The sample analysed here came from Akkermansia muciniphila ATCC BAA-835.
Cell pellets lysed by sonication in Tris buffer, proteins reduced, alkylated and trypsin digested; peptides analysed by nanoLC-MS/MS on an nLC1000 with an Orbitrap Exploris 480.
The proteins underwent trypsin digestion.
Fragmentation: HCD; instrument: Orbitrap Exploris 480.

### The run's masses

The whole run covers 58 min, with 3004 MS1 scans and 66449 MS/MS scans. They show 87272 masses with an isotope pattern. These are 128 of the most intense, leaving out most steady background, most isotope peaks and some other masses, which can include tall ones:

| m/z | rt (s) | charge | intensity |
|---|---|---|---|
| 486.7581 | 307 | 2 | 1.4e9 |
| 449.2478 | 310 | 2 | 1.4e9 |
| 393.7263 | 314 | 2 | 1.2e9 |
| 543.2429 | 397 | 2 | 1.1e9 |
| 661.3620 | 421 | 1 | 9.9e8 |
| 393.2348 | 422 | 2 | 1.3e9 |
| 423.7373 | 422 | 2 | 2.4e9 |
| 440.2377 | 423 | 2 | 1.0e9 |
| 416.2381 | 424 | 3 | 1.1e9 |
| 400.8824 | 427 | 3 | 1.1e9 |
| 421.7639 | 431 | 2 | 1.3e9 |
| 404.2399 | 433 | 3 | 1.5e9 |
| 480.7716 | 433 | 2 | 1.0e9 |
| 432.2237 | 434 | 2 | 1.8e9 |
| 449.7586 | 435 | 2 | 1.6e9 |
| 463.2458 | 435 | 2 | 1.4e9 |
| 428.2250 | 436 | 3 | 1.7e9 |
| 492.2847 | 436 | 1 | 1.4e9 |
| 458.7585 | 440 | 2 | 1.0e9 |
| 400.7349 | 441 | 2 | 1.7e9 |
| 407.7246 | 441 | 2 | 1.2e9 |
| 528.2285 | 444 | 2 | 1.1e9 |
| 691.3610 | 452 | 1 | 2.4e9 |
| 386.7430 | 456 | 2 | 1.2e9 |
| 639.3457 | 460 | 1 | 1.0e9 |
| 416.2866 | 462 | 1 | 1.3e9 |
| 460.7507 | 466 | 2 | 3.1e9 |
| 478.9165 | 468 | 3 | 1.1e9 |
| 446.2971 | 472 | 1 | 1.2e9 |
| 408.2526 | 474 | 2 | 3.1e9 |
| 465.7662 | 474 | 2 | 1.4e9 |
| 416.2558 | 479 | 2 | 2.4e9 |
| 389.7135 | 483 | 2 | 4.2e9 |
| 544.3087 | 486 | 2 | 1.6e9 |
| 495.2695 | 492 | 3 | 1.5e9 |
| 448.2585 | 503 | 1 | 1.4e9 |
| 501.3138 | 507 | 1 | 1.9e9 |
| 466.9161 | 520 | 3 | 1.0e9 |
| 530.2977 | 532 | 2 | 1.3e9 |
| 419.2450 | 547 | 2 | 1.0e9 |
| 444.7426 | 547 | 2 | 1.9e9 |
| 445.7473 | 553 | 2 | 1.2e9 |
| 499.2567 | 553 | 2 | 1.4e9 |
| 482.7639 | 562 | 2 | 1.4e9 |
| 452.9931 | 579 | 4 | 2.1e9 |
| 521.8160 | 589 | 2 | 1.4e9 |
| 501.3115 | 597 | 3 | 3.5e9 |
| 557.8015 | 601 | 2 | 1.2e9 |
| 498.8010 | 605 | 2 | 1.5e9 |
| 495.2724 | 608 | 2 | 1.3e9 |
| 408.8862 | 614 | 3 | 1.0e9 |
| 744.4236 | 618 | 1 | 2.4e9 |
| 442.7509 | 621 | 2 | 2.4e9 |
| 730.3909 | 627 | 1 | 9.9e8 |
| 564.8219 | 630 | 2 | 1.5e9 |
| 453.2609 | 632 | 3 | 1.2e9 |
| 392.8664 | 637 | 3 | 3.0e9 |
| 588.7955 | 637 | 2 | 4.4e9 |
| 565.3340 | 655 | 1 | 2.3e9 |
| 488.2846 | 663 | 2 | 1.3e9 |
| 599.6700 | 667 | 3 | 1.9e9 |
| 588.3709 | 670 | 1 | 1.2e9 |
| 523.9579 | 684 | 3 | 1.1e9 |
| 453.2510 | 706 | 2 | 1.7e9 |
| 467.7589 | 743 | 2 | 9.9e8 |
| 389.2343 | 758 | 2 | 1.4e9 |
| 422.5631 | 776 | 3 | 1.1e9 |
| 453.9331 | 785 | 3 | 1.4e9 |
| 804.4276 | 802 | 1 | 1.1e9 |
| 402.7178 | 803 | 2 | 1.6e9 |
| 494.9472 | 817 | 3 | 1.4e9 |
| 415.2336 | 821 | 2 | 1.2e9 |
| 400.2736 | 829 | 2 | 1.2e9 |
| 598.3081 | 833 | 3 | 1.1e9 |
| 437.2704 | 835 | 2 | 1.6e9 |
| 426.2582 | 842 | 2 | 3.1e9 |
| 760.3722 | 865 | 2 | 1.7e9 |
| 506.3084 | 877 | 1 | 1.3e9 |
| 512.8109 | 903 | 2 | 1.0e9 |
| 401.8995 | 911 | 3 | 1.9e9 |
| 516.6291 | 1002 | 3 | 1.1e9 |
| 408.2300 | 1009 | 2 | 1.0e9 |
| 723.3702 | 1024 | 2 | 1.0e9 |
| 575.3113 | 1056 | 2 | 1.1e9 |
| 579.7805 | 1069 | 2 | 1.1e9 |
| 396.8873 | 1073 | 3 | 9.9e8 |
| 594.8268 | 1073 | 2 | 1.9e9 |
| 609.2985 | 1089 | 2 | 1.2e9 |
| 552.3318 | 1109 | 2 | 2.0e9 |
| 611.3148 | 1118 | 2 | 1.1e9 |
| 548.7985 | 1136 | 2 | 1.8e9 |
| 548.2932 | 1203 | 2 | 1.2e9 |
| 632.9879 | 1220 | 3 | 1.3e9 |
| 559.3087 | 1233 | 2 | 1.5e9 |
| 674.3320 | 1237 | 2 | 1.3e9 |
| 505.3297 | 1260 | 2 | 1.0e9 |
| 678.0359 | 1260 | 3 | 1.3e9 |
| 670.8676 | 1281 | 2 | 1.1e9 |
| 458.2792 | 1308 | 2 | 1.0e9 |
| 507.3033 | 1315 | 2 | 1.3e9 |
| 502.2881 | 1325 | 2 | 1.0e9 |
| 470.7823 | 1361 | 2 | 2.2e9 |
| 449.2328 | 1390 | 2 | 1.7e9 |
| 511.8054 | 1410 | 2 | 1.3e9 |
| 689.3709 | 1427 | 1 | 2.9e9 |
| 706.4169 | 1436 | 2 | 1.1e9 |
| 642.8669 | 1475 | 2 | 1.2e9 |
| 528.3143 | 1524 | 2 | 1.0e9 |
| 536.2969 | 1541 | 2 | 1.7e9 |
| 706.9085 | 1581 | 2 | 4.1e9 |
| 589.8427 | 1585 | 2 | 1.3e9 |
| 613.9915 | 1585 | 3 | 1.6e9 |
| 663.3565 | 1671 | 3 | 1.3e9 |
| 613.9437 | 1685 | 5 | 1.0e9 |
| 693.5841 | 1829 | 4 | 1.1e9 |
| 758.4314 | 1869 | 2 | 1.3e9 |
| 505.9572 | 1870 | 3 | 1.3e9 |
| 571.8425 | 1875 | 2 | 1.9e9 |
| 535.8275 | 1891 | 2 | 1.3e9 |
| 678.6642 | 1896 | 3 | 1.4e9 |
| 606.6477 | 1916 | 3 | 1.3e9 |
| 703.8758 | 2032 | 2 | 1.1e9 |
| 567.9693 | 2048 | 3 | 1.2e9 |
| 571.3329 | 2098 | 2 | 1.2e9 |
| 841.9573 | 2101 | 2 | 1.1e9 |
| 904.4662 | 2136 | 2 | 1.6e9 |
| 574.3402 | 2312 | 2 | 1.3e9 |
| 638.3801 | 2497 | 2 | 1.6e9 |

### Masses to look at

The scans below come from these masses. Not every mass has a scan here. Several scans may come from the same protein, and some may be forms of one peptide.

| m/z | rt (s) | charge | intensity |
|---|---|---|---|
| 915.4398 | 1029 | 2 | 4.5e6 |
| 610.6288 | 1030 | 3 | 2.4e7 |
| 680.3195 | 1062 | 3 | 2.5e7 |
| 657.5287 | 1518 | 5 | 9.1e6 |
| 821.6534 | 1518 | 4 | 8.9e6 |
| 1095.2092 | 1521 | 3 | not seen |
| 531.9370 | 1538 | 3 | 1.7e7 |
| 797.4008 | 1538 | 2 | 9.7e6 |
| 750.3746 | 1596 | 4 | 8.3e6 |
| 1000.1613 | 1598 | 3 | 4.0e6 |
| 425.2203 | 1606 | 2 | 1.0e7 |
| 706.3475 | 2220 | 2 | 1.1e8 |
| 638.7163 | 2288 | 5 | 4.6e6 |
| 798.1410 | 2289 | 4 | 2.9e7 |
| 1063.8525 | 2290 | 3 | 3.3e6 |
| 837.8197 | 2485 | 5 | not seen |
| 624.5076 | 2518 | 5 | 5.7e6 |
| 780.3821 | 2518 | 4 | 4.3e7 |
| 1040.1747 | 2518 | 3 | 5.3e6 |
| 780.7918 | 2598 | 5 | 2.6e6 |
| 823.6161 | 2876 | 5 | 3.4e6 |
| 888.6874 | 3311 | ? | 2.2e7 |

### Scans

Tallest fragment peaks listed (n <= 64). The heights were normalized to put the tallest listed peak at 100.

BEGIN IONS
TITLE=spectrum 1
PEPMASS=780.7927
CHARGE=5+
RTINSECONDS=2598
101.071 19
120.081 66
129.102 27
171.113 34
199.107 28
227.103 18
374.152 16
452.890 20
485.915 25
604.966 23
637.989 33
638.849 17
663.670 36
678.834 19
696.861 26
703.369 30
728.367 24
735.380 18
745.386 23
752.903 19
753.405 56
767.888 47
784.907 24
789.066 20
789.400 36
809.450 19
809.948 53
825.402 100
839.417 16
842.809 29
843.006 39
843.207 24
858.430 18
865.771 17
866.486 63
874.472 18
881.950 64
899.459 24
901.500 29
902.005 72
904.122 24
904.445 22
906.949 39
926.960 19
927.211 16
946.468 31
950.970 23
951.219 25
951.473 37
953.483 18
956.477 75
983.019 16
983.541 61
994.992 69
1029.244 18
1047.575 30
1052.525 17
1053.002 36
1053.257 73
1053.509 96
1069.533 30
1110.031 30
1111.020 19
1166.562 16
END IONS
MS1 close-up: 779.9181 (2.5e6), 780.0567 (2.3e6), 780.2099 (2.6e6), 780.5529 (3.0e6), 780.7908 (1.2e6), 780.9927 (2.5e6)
Candidates:
  VPSGMHARPSVHQALLDDPELDEEISRIC[+71.0371]MDVLR (confidence 0.35)
Protein: 3'-phosphate/5'-hydroxy nucleic acid ligase (Amuc_0909, B2UQK6), if the peptide is right
Identified fragments: 638.849 y10²⁺; 703.369 y11²⁺; 767.888 y12²⁺; 825.402 y13²⁺; 881.950 y14²⁺; 946.468 y15²⁺; 994.992 y16²⁺; 663.670 y16³⁺; 1052.525 y17²⁺; 1110.031 y18²⁺; 1166.562 y19²⁺; 839.417 y21³⁺; 728.367 b14²⁺; 485.915 b14³⁺; 784.907 b15²⁺; 956.477 b18²⁺; 637.989 b18³⁺; 1069.533 b20²⁺; 789.400 b22³⁺; 101.071 imm. Q

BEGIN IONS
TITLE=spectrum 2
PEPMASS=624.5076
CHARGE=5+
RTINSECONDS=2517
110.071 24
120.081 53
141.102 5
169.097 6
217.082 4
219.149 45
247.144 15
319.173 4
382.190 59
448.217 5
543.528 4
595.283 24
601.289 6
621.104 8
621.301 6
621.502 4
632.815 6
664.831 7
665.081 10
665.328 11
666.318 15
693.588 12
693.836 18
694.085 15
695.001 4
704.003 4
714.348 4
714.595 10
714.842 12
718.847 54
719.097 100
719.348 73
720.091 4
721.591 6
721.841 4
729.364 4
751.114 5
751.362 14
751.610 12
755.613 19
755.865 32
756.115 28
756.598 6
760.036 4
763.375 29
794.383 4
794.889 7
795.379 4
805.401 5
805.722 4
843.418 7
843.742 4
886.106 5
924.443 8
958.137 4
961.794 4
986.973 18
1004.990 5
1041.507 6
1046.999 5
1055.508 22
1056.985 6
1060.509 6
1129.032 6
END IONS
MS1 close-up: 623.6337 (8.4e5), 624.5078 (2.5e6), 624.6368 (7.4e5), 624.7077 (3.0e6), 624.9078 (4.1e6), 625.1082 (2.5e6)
Candidates:
  VFTDELEDLARTQIRDVCNHPAFEGSR (confidence 0.90)
Protein: 3'-phosphate/5'-hydroxy nucleic acid ligase (Amuc_0909, B2UQK6)
Identified fragments: 319.173 y3; 448.217 y4; 595.283 y5; 666.318 y6; 763.375 y7; 382.190 y7²⁺; 805.401 y21³⁺; 886.106 y23³⁺; 924.443 y24³⁺; 958.137 y25³⁺; 247.144 b2; 751.362 b13-NH3²⁺; 219.149 a2; 621.104 precursor-NH3⁵⁺; 110.071 imm. H; 120.081 imm. F; 621.301 precursor-NH3⁵⁺ 13C; 621.502 precursor-NH3⁵⁺ 13C2

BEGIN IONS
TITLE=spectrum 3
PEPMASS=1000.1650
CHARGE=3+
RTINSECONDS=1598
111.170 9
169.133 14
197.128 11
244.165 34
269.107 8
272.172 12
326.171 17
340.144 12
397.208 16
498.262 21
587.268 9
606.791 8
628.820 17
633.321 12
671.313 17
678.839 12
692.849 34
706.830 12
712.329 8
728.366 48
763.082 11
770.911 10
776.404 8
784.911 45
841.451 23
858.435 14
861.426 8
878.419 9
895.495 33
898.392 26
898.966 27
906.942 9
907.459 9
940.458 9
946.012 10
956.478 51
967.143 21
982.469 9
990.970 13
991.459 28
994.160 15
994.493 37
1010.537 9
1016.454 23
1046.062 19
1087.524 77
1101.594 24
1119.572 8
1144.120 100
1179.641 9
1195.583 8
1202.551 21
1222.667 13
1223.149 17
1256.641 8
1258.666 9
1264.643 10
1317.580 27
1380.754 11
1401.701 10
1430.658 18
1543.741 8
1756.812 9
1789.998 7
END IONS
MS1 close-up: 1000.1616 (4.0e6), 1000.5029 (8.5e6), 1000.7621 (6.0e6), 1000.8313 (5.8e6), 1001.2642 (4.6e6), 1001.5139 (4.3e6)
Candidates:
  VPSGMHARPSVHQALLDDPELDEEISR (confidence 0.90)
Protein: 3'-phosphate/5'-hydroxy nucleic acid ligase (Amuc_0909, B2UQK6)
Identified fragments: 633.321 y5; 861.426 y7; 1087.524 y9; 1202.551 y10; 1317.580 y11; 1430.658 y12; 1543.741 y13; 940.458 y16²⁺; 967.143 y26³⁺; 197.128 b2; 1119.572 b11; 1256.641 b12; 628.820 b12²⁺; 692.849 b13²⁺; 728.366 b14²⁺; 784.911 b15²⁺; 841.451 b16²⁺; 898.966 b17²⁺; 956.478 b18²⁺; 706.830 y12-H2O²⁺; 776.404 b15-NH3²⁺; 169.133 a2; 994.160 precursor-H2O³⁺; 994.493 precursor-NH3³⁺; 269.107 int MH; 340.144 int MHA

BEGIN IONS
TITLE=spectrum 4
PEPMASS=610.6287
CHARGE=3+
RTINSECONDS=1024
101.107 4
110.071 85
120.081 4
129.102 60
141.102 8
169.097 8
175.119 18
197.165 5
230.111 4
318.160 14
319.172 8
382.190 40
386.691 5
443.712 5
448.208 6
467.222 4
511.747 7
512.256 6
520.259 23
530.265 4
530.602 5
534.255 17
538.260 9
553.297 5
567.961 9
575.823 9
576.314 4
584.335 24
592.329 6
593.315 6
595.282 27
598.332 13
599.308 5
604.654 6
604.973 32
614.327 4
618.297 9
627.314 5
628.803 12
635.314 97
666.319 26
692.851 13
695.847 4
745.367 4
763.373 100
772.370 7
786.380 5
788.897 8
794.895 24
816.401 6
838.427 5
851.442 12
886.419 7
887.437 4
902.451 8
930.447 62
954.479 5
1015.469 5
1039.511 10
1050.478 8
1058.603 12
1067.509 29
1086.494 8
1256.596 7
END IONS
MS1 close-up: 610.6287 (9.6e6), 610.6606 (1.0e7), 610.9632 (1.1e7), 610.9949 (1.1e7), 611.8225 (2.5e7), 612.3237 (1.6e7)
Compared with scan 2, this peptide measures about 1288.64 Da lighter. Shared peaks include that scan's y3, y5, y6, y7 and y7²⁺.
Candidates:
  TQIRDVCNHPAFEGSR (confidence 0.99)
Protein: 3'-phosphate/5'-hydroxy nucleic acid ligase (Amuc_0909, B2UQK6)
Identified fragments: 175.119 y1; 319.172 y3; 595.282 y5; 666.319 y6; 763.373 y7; 382.190 y7²⁺; 230.111 b2; 614.327 b5; 816.401 b7; 930.447 b8; 1067.509 b9; 534.255 b9²⁺; 618.297 b11²⁺; 745.367 y7-H2O; 1050.478 b9-NH3; 902.451 a8; 1039.511 a9; 141.102 int PA-CO; 169.097 int PA; 110.071 imm. H; 120.081 imm. F

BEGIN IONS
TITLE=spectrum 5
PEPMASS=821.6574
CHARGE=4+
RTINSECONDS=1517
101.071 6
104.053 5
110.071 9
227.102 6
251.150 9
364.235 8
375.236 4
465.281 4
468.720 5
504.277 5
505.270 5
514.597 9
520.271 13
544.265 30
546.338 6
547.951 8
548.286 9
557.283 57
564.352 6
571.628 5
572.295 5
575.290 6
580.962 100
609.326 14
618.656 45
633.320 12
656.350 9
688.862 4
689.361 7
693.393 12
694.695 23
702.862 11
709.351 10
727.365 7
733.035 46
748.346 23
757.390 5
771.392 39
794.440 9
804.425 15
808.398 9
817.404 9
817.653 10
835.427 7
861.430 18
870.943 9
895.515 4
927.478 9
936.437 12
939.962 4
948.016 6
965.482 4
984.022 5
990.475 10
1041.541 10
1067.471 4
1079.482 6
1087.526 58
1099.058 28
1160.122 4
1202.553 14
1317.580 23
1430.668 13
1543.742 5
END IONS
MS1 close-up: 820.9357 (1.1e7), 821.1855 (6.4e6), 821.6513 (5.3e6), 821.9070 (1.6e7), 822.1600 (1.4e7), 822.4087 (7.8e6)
Against scan 3, the neutral mass is about 285.13 Da heavier. Recurring here: scan 3's y5, y7, y9, y10, y11, y12 and y13. Shifted by that mass, divided by the ion's charge: scan 3's b12²⁺ to 771.392 (b14²⁺ here), b13²⁺ to 835.427 (b15²⁺ here), b14²⁺ to 870.943 (b16²⁺ here), b15²⁺ to 927.478 (b17²⁺ here), b16²⁺ to 984.022 (b18²⁺ here).
Candidates:
  ERVPSGMHARPSVHQALLDDPELDEEISR (confidence 0.99)
Protein: 3'-phosphate/5'-hydroxy nucleic acid ligase (Amuc_0909, B2UQK6)
Identified fragments: 375.236 y3; 504.277 y4; 633.320 y5; 748.346 y6; 861.430 y7; 990.475 y8; 1087.526 y9; 544.265 y9²⁺; 1202.553 y10; 1317.580 y11; 1430.668 y12; 1543.742 y13; 702.862 b13²⁺; 771.392 b14²⁺; 514.597 b14³⁺; 835.427 b15²⁺; 557.283 b15³⁺; 870.943 b16²⁺; 580.962 b16³⁺; 927.478 b17²⁺; 618.656 b17³⁺; 984.022 b18²⁺; 656.350 b18³⁺; 1041.541 b19²⁺; 694.695 b19³⁺; 1099.058 b20²⁺; 733.035 b20³⁺; 808.398 b22³⁺; 817.404 precursor-NH3⁴⁺; 227.102 int PE; 101.071 imm. Q; 104.053 imm. M; 110.071 imm. H; 817.653 precursor-NH3⁴⁺ 13C

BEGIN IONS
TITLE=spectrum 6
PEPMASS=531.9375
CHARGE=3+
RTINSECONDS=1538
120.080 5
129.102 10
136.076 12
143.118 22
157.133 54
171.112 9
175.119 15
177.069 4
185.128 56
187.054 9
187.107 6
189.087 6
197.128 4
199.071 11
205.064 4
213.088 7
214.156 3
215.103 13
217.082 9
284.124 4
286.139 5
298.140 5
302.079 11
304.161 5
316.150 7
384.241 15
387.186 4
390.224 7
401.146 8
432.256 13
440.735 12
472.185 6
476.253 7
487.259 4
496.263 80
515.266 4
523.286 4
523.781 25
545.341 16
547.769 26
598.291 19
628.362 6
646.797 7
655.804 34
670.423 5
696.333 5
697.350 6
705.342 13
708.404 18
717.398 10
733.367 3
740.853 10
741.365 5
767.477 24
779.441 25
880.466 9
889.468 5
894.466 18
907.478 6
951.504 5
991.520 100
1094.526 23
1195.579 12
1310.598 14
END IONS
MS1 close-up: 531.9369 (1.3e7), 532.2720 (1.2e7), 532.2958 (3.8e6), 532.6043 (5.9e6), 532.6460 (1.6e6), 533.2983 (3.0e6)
Candidates:
  IAVDTCPDAYLKER (confidence 0.99)
Protein: 3'-phosphate/5'-hydroxy nucleic acid ligase (Amuc_0909, B2UQK6)
Identified fragments: 175.119 y1; 304.161 y2; 432.256 y3; 545.341 y4; 708.404 y5; 779.441 y6; 390.224 y6²⁺; 894.466 y7; 991.520 y8; 496.263 y8²⁺; 1094.526 y9; 547.769 y9²⁺; 1195.579 y10; 598.291 y10²⁺; 1310.598 y11; 655.804 y11²⁺; 705.342 y12²⁺; 740.853 y13²⁺; 185.128 b2; 487.259 y8-H2O²⁺; 646.797 y11-H2O²⁺; 696.333 y12-H2O²⁺; 157.133 a2; 143.118 int AV-CO; 171.112 int AV; 177.069 int TC-CO; 187.054 int TC-H2O; 187.107 int VD-CO; 189.087 int DT-CO; 199.071 int DT-H2O; 205.064 int TC; 213.088 int PD; 215.103 int VD; 217.082 int DT; 284.124 int PDA; 286.139 int AVD; 298.140 int VDT-H2O; 316.150 int VDT; 387.186 int AVDT; 136.076 imm. Y

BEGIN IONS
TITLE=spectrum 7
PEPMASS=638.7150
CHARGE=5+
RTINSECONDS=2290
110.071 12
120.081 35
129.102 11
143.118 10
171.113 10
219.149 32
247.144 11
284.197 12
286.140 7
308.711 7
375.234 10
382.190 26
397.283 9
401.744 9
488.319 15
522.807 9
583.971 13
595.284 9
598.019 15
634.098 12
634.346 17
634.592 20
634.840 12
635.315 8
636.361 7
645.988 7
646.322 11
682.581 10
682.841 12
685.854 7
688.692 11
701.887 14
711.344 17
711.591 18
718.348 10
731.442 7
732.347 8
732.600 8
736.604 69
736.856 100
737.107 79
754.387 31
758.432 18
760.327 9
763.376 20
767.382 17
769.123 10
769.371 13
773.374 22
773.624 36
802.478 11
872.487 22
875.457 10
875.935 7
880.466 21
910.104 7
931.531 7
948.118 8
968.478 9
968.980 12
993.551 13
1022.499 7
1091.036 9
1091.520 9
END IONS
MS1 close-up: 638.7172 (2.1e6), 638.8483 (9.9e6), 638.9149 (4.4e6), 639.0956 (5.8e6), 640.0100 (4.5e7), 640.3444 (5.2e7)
Candidates:
  VFTDELEDLARTQIRDVC[+71.0371]NHPAFEGSR (confidence 0.30)
Protein: 3'-phosphate/5'-hydroxy nucleic acid ligase (Amuc_0909, B2UQK6), if the peptide is right
Identified fragments: 595.284 y5; 763.376 y7; 382.190 y7²⁺; 948.118 y24³⁺; 247.144 b2; 219.149 a2; 110.071 imm. H; 120.081 imm. F

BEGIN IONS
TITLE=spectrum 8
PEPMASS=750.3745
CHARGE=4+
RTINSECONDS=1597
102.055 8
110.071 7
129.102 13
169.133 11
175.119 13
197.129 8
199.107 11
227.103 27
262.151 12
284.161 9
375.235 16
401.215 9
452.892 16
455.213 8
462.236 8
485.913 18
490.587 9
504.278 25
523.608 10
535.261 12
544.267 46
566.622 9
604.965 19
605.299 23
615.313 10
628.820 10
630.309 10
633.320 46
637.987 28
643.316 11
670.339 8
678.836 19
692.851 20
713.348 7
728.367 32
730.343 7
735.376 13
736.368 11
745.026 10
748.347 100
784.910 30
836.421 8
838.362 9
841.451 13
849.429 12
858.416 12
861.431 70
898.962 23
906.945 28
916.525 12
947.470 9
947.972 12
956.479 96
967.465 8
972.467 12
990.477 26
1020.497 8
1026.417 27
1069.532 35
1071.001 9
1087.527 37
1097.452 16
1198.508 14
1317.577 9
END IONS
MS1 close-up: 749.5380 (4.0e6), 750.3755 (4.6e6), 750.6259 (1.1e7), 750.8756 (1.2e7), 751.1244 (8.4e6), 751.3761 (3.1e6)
Same neutral mass as scan 3, at another charge and at about the same time. Recurring here: scan 3's b15²⁺, b16²⁺, b17²⁺, b18²⁺, y5, y7, y9 and y11.
Candidates:
  VPSGMHARPSVHQALLDDPELDEEISR (confidence 0.99)
Protein: 3'-phosphate/5'-hydroxy nucleic acid ligase (Amuc_0909, B2UQK6)
Identified fragments: 175.119 y1; 262.151 y2; 375.235 y3; 504.278 y4; 633.320 y5; 748.347 y6; 861.431 y7; 990.477 y8; 1087.527 y9; 544.267 y9²⁺; 1317.577 y11; 197.129 b2; 284.161 b3; 836.421 b8; 1020.497 b10; 628.820 b12²⁺; 692.851 b13²⁺; 462.236 b13³⁺; 728.367 b14²⁺; 485.913 b14³⁺; 784.910 b15²⁺; 523.608 b15³⁺; 841.451 b16²⁺; 898.962 b17²⁺; 956.479 b18²⁺; 637.987 b18³⁺; 670.339 b19³⁺; 1069.532 b20²⁺; 713.348 b20³⁺; 615.313 y5-H2O; 730.343 y6-H2O; 972.467 y8-H2O; 535.261 y9-H2O²⁺; 947.470 b18-H2O²⁺; 947.972 b18-NH3²⁺; 169.133 a2; 199.107 int PE-CO; 227.103 int PE; 455.213 int DPEL; 102.055 imm. E; 110.071 imm. H

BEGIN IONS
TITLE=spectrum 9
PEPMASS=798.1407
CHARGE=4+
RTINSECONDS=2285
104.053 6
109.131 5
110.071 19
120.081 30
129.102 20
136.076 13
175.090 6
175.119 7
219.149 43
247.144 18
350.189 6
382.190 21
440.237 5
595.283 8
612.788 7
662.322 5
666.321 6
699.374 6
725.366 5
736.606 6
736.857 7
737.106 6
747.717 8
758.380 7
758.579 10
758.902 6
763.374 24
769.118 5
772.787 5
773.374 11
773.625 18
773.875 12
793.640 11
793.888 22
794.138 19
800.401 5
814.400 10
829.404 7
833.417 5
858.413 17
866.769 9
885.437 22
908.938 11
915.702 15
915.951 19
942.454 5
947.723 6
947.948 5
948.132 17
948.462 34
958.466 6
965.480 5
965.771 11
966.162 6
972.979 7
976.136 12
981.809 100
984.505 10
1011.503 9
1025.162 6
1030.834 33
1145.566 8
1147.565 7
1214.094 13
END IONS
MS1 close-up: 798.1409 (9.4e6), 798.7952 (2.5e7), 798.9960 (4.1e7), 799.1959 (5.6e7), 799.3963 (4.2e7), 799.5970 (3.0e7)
Candidates:
  VFTDELEDLARTQIRDVC[+71.0371]NHPAFEGSR (confidence 0.30)
Protein: 3'-phosphate/5'-hydroxy nucleic acid ligase (Amuc_0909, B2UQK6), if the peptide is right
Identified fragments: 175.119 y1; 595.283 y5; 666.321 y6; 763.374 y7; 382.190 y7²⁺; 747.717 y19³⁺; 866.769 y22³⁺; 948.132 y24³⁺; 981.809 y25³⁺; 736.606 y25⁴⁺; 1030.834 y26³⁺; 773.374 y26⁴⁺; 247.144 b2; 1145.566 b19²⁺; 1214.094 b20²⁺; 942.454 y16-NH3²⁺; 219.149 a2; 793.640 precursor-H2O⁴⁺; 793.888 precursor-NH3⁴⁺; 110.071 imm. H; 120.081 imm. F; 736.857 y25⁴⁺ 13C; 737.106 y25⁴⁺ 13C2; 773.625 y26⁴⁺ 13C; 773.875 y26⁴⁺ 13C2; 794.138 precursor-NH3⁴⁺ 13C; 948.462 y24³⁺ 13C

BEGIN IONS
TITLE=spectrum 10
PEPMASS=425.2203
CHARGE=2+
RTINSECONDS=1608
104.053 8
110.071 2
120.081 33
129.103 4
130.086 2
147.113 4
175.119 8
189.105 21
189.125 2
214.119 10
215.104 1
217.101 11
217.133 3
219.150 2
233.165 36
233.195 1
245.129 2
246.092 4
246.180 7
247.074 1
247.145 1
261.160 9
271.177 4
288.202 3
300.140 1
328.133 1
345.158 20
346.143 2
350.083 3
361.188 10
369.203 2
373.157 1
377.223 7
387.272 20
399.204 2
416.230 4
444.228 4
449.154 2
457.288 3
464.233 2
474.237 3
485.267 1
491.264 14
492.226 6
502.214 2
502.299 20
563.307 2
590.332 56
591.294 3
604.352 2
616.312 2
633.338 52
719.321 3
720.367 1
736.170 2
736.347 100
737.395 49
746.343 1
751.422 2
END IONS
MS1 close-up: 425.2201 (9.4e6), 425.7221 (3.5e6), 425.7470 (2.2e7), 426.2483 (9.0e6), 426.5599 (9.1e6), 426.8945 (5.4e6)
Candidates:
  ICMDVLR (confidence 0.99)
Protein: 3'-phosphate/5'-hydroxy nucleic acid ligase (Amuc_0909, B2UQK6)
Identified fragments: 175.119 y1; 288.202 y2; 387.272 y3; 502.299 y4; 633.338 y5; 736.347 y6; 217.101 b2; 271.177 y2-NH3; 616.312 y5-NH3; 719.321 y6-NH3; 189.105 a2; 215.104 int DV; 247.074 int MD; 346.143 int MDV; 350.083 int CMD; 449.154 int CMDV; 104.053 imm. M

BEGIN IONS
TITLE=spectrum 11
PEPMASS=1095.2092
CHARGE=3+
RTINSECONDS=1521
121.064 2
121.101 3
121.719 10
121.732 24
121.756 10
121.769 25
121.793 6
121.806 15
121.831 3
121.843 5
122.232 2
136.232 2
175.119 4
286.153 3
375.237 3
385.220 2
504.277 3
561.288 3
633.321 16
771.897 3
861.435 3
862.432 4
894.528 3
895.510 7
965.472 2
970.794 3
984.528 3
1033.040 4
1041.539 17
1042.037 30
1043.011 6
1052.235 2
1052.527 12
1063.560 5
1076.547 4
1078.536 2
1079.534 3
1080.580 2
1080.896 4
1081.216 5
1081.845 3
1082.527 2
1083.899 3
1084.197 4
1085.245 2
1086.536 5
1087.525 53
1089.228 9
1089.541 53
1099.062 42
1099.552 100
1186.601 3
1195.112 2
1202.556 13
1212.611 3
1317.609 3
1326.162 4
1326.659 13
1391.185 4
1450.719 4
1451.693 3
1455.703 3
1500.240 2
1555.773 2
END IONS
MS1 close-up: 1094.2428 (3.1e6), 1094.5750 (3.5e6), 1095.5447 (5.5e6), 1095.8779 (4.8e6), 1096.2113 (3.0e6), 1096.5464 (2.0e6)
Same neutral mass as scan 5, at another charge and at about the same time. The peaks in common include that scan's b19²⁺, b20²⁺, y3, y4, y5, y7, y9 and y10.
Candidates:
  ERVPSGMHARPSVHQALLDDPELDEEISR (confidence 0.90)
Protein: 3'-phosphate/5'-hydroxy nucleic acid ligase (Amuc_0909, B2UQK6)
Identified fragments: 175.119 y1; 375.237 y3; 504.277 y4; 633.321 y5; 861.435 y7; 1087.525 y9; 1202.556 y10; 286.153 b2; 385.220 b3; 965.472 b9; 561.288 b10²⁺; 1041.539 b19²⁺; 1099.062 b20²⁺; 1326.162 b24²⁺; 1186.601 y21-H2O²⁺; 862.432 b16-NH3²⁺; 1033.040 b19-NH3²⁺; 1089.541 precursor-NH3³⁺; 1042.037 b19²⁺ 13C

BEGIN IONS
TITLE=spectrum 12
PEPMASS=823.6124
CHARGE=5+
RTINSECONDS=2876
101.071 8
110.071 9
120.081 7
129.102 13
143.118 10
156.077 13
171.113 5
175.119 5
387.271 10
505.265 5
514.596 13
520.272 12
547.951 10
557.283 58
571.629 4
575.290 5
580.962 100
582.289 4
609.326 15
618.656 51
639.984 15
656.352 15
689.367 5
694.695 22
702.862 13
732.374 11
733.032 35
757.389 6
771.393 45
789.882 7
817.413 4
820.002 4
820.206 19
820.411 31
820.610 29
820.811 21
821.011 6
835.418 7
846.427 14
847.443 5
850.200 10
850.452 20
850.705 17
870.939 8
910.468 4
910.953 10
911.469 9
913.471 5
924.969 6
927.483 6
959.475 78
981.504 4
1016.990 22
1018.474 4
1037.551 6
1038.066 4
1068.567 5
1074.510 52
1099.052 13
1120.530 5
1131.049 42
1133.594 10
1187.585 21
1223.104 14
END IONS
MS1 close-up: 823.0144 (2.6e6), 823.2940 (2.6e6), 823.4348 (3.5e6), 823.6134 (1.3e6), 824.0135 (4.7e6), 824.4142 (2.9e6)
Relative to scan 5, this peptide measures about 830.43 Da heavier. The peaks in common include scan 5's b16²⁺, b16³⁺, b17²⁺, b17³⁺, b18³⁺, b19³⁺, b20²⁺ and b20³⁺. Moved by the same mass, divided by the ion's charge: that scan's y9²⁺ to 959.475 (y16²⁺ here).
Candidates:
  ERVPSGMHARPSVHQALLDDPELDEEISRICMDVLR (confidence 0.90)
Protein: 3'-phosphate/5'-hydroxy nucleic acid ligase (Amuc_0909, B2UQK6)
Identified fragments: 175.119 y1; 387.271 y3; 732.374 y12²⁺; 789.882 y13²⁺; 846.427 y14²⁺; 910.953 y15²⁺; 959.475 y16²⁺; 639.984 y16³⁺; 1016.990 y17²⁺; 1074.510 y18²⁺; 1131.049 y19²⁺; 1187.585 y20²⁺; 1223.104 y21²⁺; 702.862 b13²⁺; 771.393 b14²⁺; 514.596 b14³⁺; 835.418 b15²⁺; 557.283 b15³⁺; 870.939 b16²⁺; 580.962 b16³⁺; 927.483 b17²⁺; 618.656 b17³⁺; 656.352 b18³⁺; 694.695 b19³⁺; 1099.052 b20²⁺; 733.032 b20³⁺; 820.002 precursor-H2O⁵⁺; 820.206 precursor-NH3⁵⁺; 101.071 imm. Q; 110.071 imm. H; 820.411 precursor-NH3⁵⁺ 13C; 820.610 precursor-NH3⁵⁺ 13C2; 820.811 precursor-NH3⁵⁺ 13C3

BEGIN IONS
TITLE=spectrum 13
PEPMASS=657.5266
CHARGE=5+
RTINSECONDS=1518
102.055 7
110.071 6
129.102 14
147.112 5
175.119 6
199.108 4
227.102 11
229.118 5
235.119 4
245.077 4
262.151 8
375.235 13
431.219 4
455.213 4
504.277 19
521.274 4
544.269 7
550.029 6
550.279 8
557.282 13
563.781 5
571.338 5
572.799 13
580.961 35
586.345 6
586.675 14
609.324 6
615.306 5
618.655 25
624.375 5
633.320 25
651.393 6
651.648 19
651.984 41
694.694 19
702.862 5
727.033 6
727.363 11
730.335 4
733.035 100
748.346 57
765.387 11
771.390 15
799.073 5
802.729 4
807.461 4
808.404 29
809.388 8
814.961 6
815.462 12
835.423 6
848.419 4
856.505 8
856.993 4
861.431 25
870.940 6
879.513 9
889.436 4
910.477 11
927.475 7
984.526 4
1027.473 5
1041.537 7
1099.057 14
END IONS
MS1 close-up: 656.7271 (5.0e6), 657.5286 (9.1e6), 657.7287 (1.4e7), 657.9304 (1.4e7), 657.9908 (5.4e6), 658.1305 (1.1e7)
The same neutral mass as scan 5, in a different charge state and at about the same time. Shared peaks include that scan's b20³⁺, b22³⁺, y3, y4, y5, y6, y7 and y9²⁺.
Candidates:
  ERVPSGMHARPSVHQALLDDPELDEEISR (confidence 0.99)
Protein: 3'-phosphate/5'-hydroxy nucleic acid ligase (Amuc_0909, B2UQK6)
Identified fragments: 175.119 y1; 262.151 y2; 375.235 y3; 504.277 y4; 633.320 y5; 748.346 y6; 861.431 y7; 431.219 y7²⁺; 544.269 y9²⁺; 702.862 b13²⁺; 771.390 b14²⁺; 835.423 b15²⁺; 557.282 b15³⁺; 870.940 b16²⁺; 580.961 b16³⁺; 927.475 b17²⁺; 618.655 b17³⁺; 1041.537 b19²⁺; 694.694 b19³⁺; 1099.057 b20²⁺; 733.035 b20³⁺; 765.387 b21³⁺; 808.404 b22³⁺; 615.306 y5-H2O; 730.335 y6-H2O; 102.055 a1; 199.108 int PE-CO; 227.102 int PE; 229.118 int LD; 245.077 int DE; 455.213 int DPEL; 110.071 imm. H

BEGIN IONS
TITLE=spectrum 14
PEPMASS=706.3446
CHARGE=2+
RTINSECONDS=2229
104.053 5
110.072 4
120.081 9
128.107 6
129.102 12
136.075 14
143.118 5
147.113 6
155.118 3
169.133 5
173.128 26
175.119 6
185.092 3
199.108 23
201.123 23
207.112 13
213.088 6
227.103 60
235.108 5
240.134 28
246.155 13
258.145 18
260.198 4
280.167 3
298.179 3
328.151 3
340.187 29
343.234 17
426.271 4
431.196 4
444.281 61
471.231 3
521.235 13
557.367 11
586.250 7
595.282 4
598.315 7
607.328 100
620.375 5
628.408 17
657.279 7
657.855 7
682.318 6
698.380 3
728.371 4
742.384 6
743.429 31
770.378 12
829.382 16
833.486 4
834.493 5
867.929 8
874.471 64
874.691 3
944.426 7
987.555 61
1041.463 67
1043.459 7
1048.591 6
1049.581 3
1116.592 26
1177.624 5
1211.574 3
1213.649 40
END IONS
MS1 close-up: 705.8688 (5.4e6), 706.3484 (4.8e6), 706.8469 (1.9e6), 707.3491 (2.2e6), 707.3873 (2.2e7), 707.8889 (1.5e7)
Candidates:
  LSGLPDFSSFDAR (confidence 0.99)
Protein: 3'-phosphate/5'-hydroxy nucleic acid ligase (Amuc_0909, B2UQK6)
Identified fragments: 175.119 y1; 246.155 y2; 595.282 y5; 682.318 y6; 829.382 y7; 1041.463 y9; 521.235 y9²⁺; 1211.574 y11; 201.123 b2; 258.145 b3; 240.134 b3-H2O; 173.128 a2; 120.081 imm. F

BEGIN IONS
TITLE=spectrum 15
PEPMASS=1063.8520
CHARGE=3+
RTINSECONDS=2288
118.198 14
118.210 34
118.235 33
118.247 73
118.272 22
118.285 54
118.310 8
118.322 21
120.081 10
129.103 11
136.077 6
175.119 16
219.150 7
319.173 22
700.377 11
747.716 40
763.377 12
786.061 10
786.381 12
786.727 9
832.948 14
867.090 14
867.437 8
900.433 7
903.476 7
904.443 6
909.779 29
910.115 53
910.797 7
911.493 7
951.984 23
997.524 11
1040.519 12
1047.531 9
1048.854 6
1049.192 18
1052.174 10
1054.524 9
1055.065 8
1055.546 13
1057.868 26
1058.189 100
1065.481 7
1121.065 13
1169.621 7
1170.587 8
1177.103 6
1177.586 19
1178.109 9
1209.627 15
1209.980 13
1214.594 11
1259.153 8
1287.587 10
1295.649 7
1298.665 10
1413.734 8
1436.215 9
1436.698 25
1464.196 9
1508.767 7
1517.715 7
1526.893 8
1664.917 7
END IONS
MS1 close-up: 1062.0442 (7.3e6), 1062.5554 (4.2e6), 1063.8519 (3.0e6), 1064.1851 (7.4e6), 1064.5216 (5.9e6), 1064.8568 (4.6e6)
Candidates:
  VFTDELEDLARTQIRDVC[+71.0371]NHPAFEGSR (confidence 0.40)
Protein: 3'-phosphate/5'-hydroxy nucleic acid ligase (Amuc_0909, B2UQK6), if the peptide is right
Identified fragments: 175.119 y1; 319.173 y3; 763.377 y7; 900.433 y8; 1287.587 y11; 1121.065 y19²⁺; 951.984 b16²⁺; 219.150 a2; 1058.189 precursor-NH3³⁺; 120.081 imm. F

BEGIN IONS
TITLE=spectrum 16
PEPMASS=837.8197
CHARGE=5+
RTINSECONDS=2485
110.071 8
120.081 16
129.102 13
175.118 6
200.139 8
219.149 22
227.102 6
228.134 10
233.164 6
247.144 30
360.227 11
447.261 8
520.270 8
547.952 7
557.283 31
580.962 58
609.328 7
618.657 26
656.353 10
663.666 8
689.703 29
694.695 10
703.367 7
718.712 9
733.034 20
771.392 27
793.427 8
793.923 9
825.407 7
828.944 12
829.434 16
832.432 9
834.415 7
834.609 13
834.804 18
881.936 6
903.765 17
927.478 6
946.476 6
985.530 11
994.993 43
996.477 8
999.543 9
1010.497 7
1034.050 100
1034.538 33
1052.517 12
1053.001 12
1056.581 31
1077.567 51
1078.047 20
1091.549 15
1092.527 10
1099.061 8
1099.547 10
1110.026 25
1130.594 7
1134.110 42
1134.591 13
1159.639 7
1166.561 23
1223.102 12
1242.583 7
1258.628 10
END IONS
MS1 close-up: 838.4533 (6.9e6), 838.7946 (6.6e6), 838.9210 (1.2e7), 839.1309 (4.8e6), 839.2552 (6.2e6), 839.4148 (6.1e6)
Candidates:
  ERVPSGMHARPSVHQALLDDPELDEEISRIC[+71.0371]MDVLR (confidence 0.35)
Protein: 3'-phosphate/5'-hydroxy nucleic acid ligase (Amuc_0909, B2UQK6), if the peptide is right
Identified fragments: 175.118 y1; 703.367 y11²⁺; 825.407 y13²⁺; 881.936 y14²⁺; 946.476 y15²⁺; 994.993 y16²⁺; 663.666 y16³⁺; 1052.517 y17²⁺; 1110.026 y18²⁺; 1166.561 y19²⁺; 1223.102 y20²⁺; 1258.628 y21²⁺; 771.392 b14²⁺; 557.283 b15³⁺; 580.962 b16³⁺; 927.478 b17²⁺; 618.657 b17³⁺; 656.353 b18³⁺; 694.695 b19³⁺; 1099.061 b20²⁺; 733.034 b20³⁺; 834.415 precursor-NH3⁵⁺; 110.071 imm. H; 834.609 precursor-NH3⁵⁺ 13C; 834.804 precursor-NH3⁵⁺ 13C2

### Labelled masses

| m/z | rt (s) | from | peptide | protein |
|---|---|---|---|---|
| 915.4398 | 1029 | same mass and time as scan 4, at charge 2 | TQIRDVCNHPAFEGSR | 3'-phosphate/5'-hydroxy nucleic acid ligase (B2UQK6) |
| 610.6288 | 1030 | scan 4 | TQIRDVCNHPAFEGSR | 3'-phosphate/5'-hydroxy nucleic acid ligase (B2UQK6) |
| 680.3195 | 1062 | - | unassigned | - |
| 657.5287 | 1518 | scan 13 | ERVPSGMHARPSVHQALLDDPELDEEISR | 3'-phosphate/5'-hydroxy nucleic acid ligase (B2UQK6) |
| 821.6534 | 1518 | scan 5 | ERVPSGMHARPSVHQALLDDPELDEEISR | 3'-phosphate/5'-hydroxy nucleic acid ligase (B2UQK6) |
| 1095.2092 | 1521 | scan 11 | ERVPSGMHARPSVHQALLDDPELDEEISR | 3'-phosphate/5'-hydroxy nucleic acid ligase (B2UQK6) |
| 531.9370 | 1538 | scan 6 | IAVDTCPDAYLKER | 3'-phosphate/5'-hydroxy nucleic acid ligase (B2UQK6) |
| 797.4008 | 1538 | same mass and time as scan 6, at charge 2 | IAVDTCPDAYLKER | 3'-phosphate/5'-hydroxy nucleic acid ligase (B2UQK6) |
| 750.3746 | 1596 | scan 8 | VPSGMHARPSVHQALLDDPELDEEISR | 3'-phosphate/5'-hydroxy nucleic acid ligase (B2UQK6) |
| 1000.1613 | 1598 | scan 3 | VPSGMHARPSVHQALLDDPELDEEISR | 3'-phosphate/5'-hydroxy nucleic acid ligase (B2UQK6) |
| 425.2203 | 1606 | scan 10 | ICMDVLR | 3'-phosphate/5'-hydroxy nucleic acid ligase (B2UQK6) |
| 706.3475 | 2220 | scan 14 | LSGLPDFSSFDAR | 3'-phosphate/5'-hydroxy nucleic acid ligase (B2UQK6) |
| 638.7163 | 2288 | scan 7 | VFTDELEDLARTQIRDVC[+71.0371]NHPAFEGSR (only a guess) | 3'-phosphate/5'-hydroxy nucleic acid ligase (B2UQK6), if the peptide is right |
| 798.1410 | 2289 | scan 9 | VFTDELEDLARTQIRDVC[+71.0371]NHPAFEGSR (only a guess) | 3'-phosphate/5'-hydroxy nucleic acid ligase (B2UQK6), if the peptide is right |
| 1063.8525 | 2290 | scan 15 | VFTDELEDLARTQIRDVC[+71.0371]NHPAFEGSR (only a guess) | 3'-phosphate/5'-hydroxy nucleic acid ligase (B2UQK6), if the peptide is right |
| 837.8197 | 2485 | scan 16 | ERVPSGMHARPSVHQALLDDPELDEEISRIC[+71.0371]MDVLR (only a guess) | 3'-phosphate/5'-hydroxy nucleic acid ligase (B2UQK6), if the peptide is right |
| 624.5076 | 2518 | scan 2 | VFTDELEDLARTQIRDVCNHPAFEGSR | 3'-phosphate/5'-hydroxy nucleic acid ligase (B2UQK6) |
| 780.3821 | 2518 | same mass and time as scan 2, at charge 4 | VFTDELEDLARTQIRDVCNHPAFEGSR | 3'-phosphate/5'-hydroxy nucleic acid ligase (B2UQK6) |
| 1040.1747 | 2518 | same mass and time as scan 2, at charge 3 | VFTDELEDLARTQIRDVCNHPAFEGSR | 3'-phosphate/5'-hydroxy nucleic acid ligase (B2UQK6) |
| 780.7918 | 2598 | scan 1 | VPSGMHARPSVHQALLDDPELDEEISRIC[+71.0371]MDVLR (only a guess) | 3'-phosphate/5'-hydroxy nucleic acid ligase (B2UQK6), if the peptide is right |
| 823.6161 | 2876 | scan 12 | ERVPSGMHARPSVHQALLDDPELDEEISRICMDVLR | 3'-phosphate/5'-hydroxy nucleic acid ligase (B2UQK6) |
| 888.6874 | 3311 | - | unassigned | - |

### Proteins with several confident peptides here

- Scans 2, 3, 4, 5, 6, 8, 10, 11, 12, 13 and 14: 8 peptides of 3'-phosphate/5'-hydroxy nucleic acid ligase (Amuc_0909, B2UQK6). These scans cover residues 13-39, 83-95, 98-133 and 184-197 of its 371 residues. Scans 1, 7, 9, 15 and 16 may belong here too.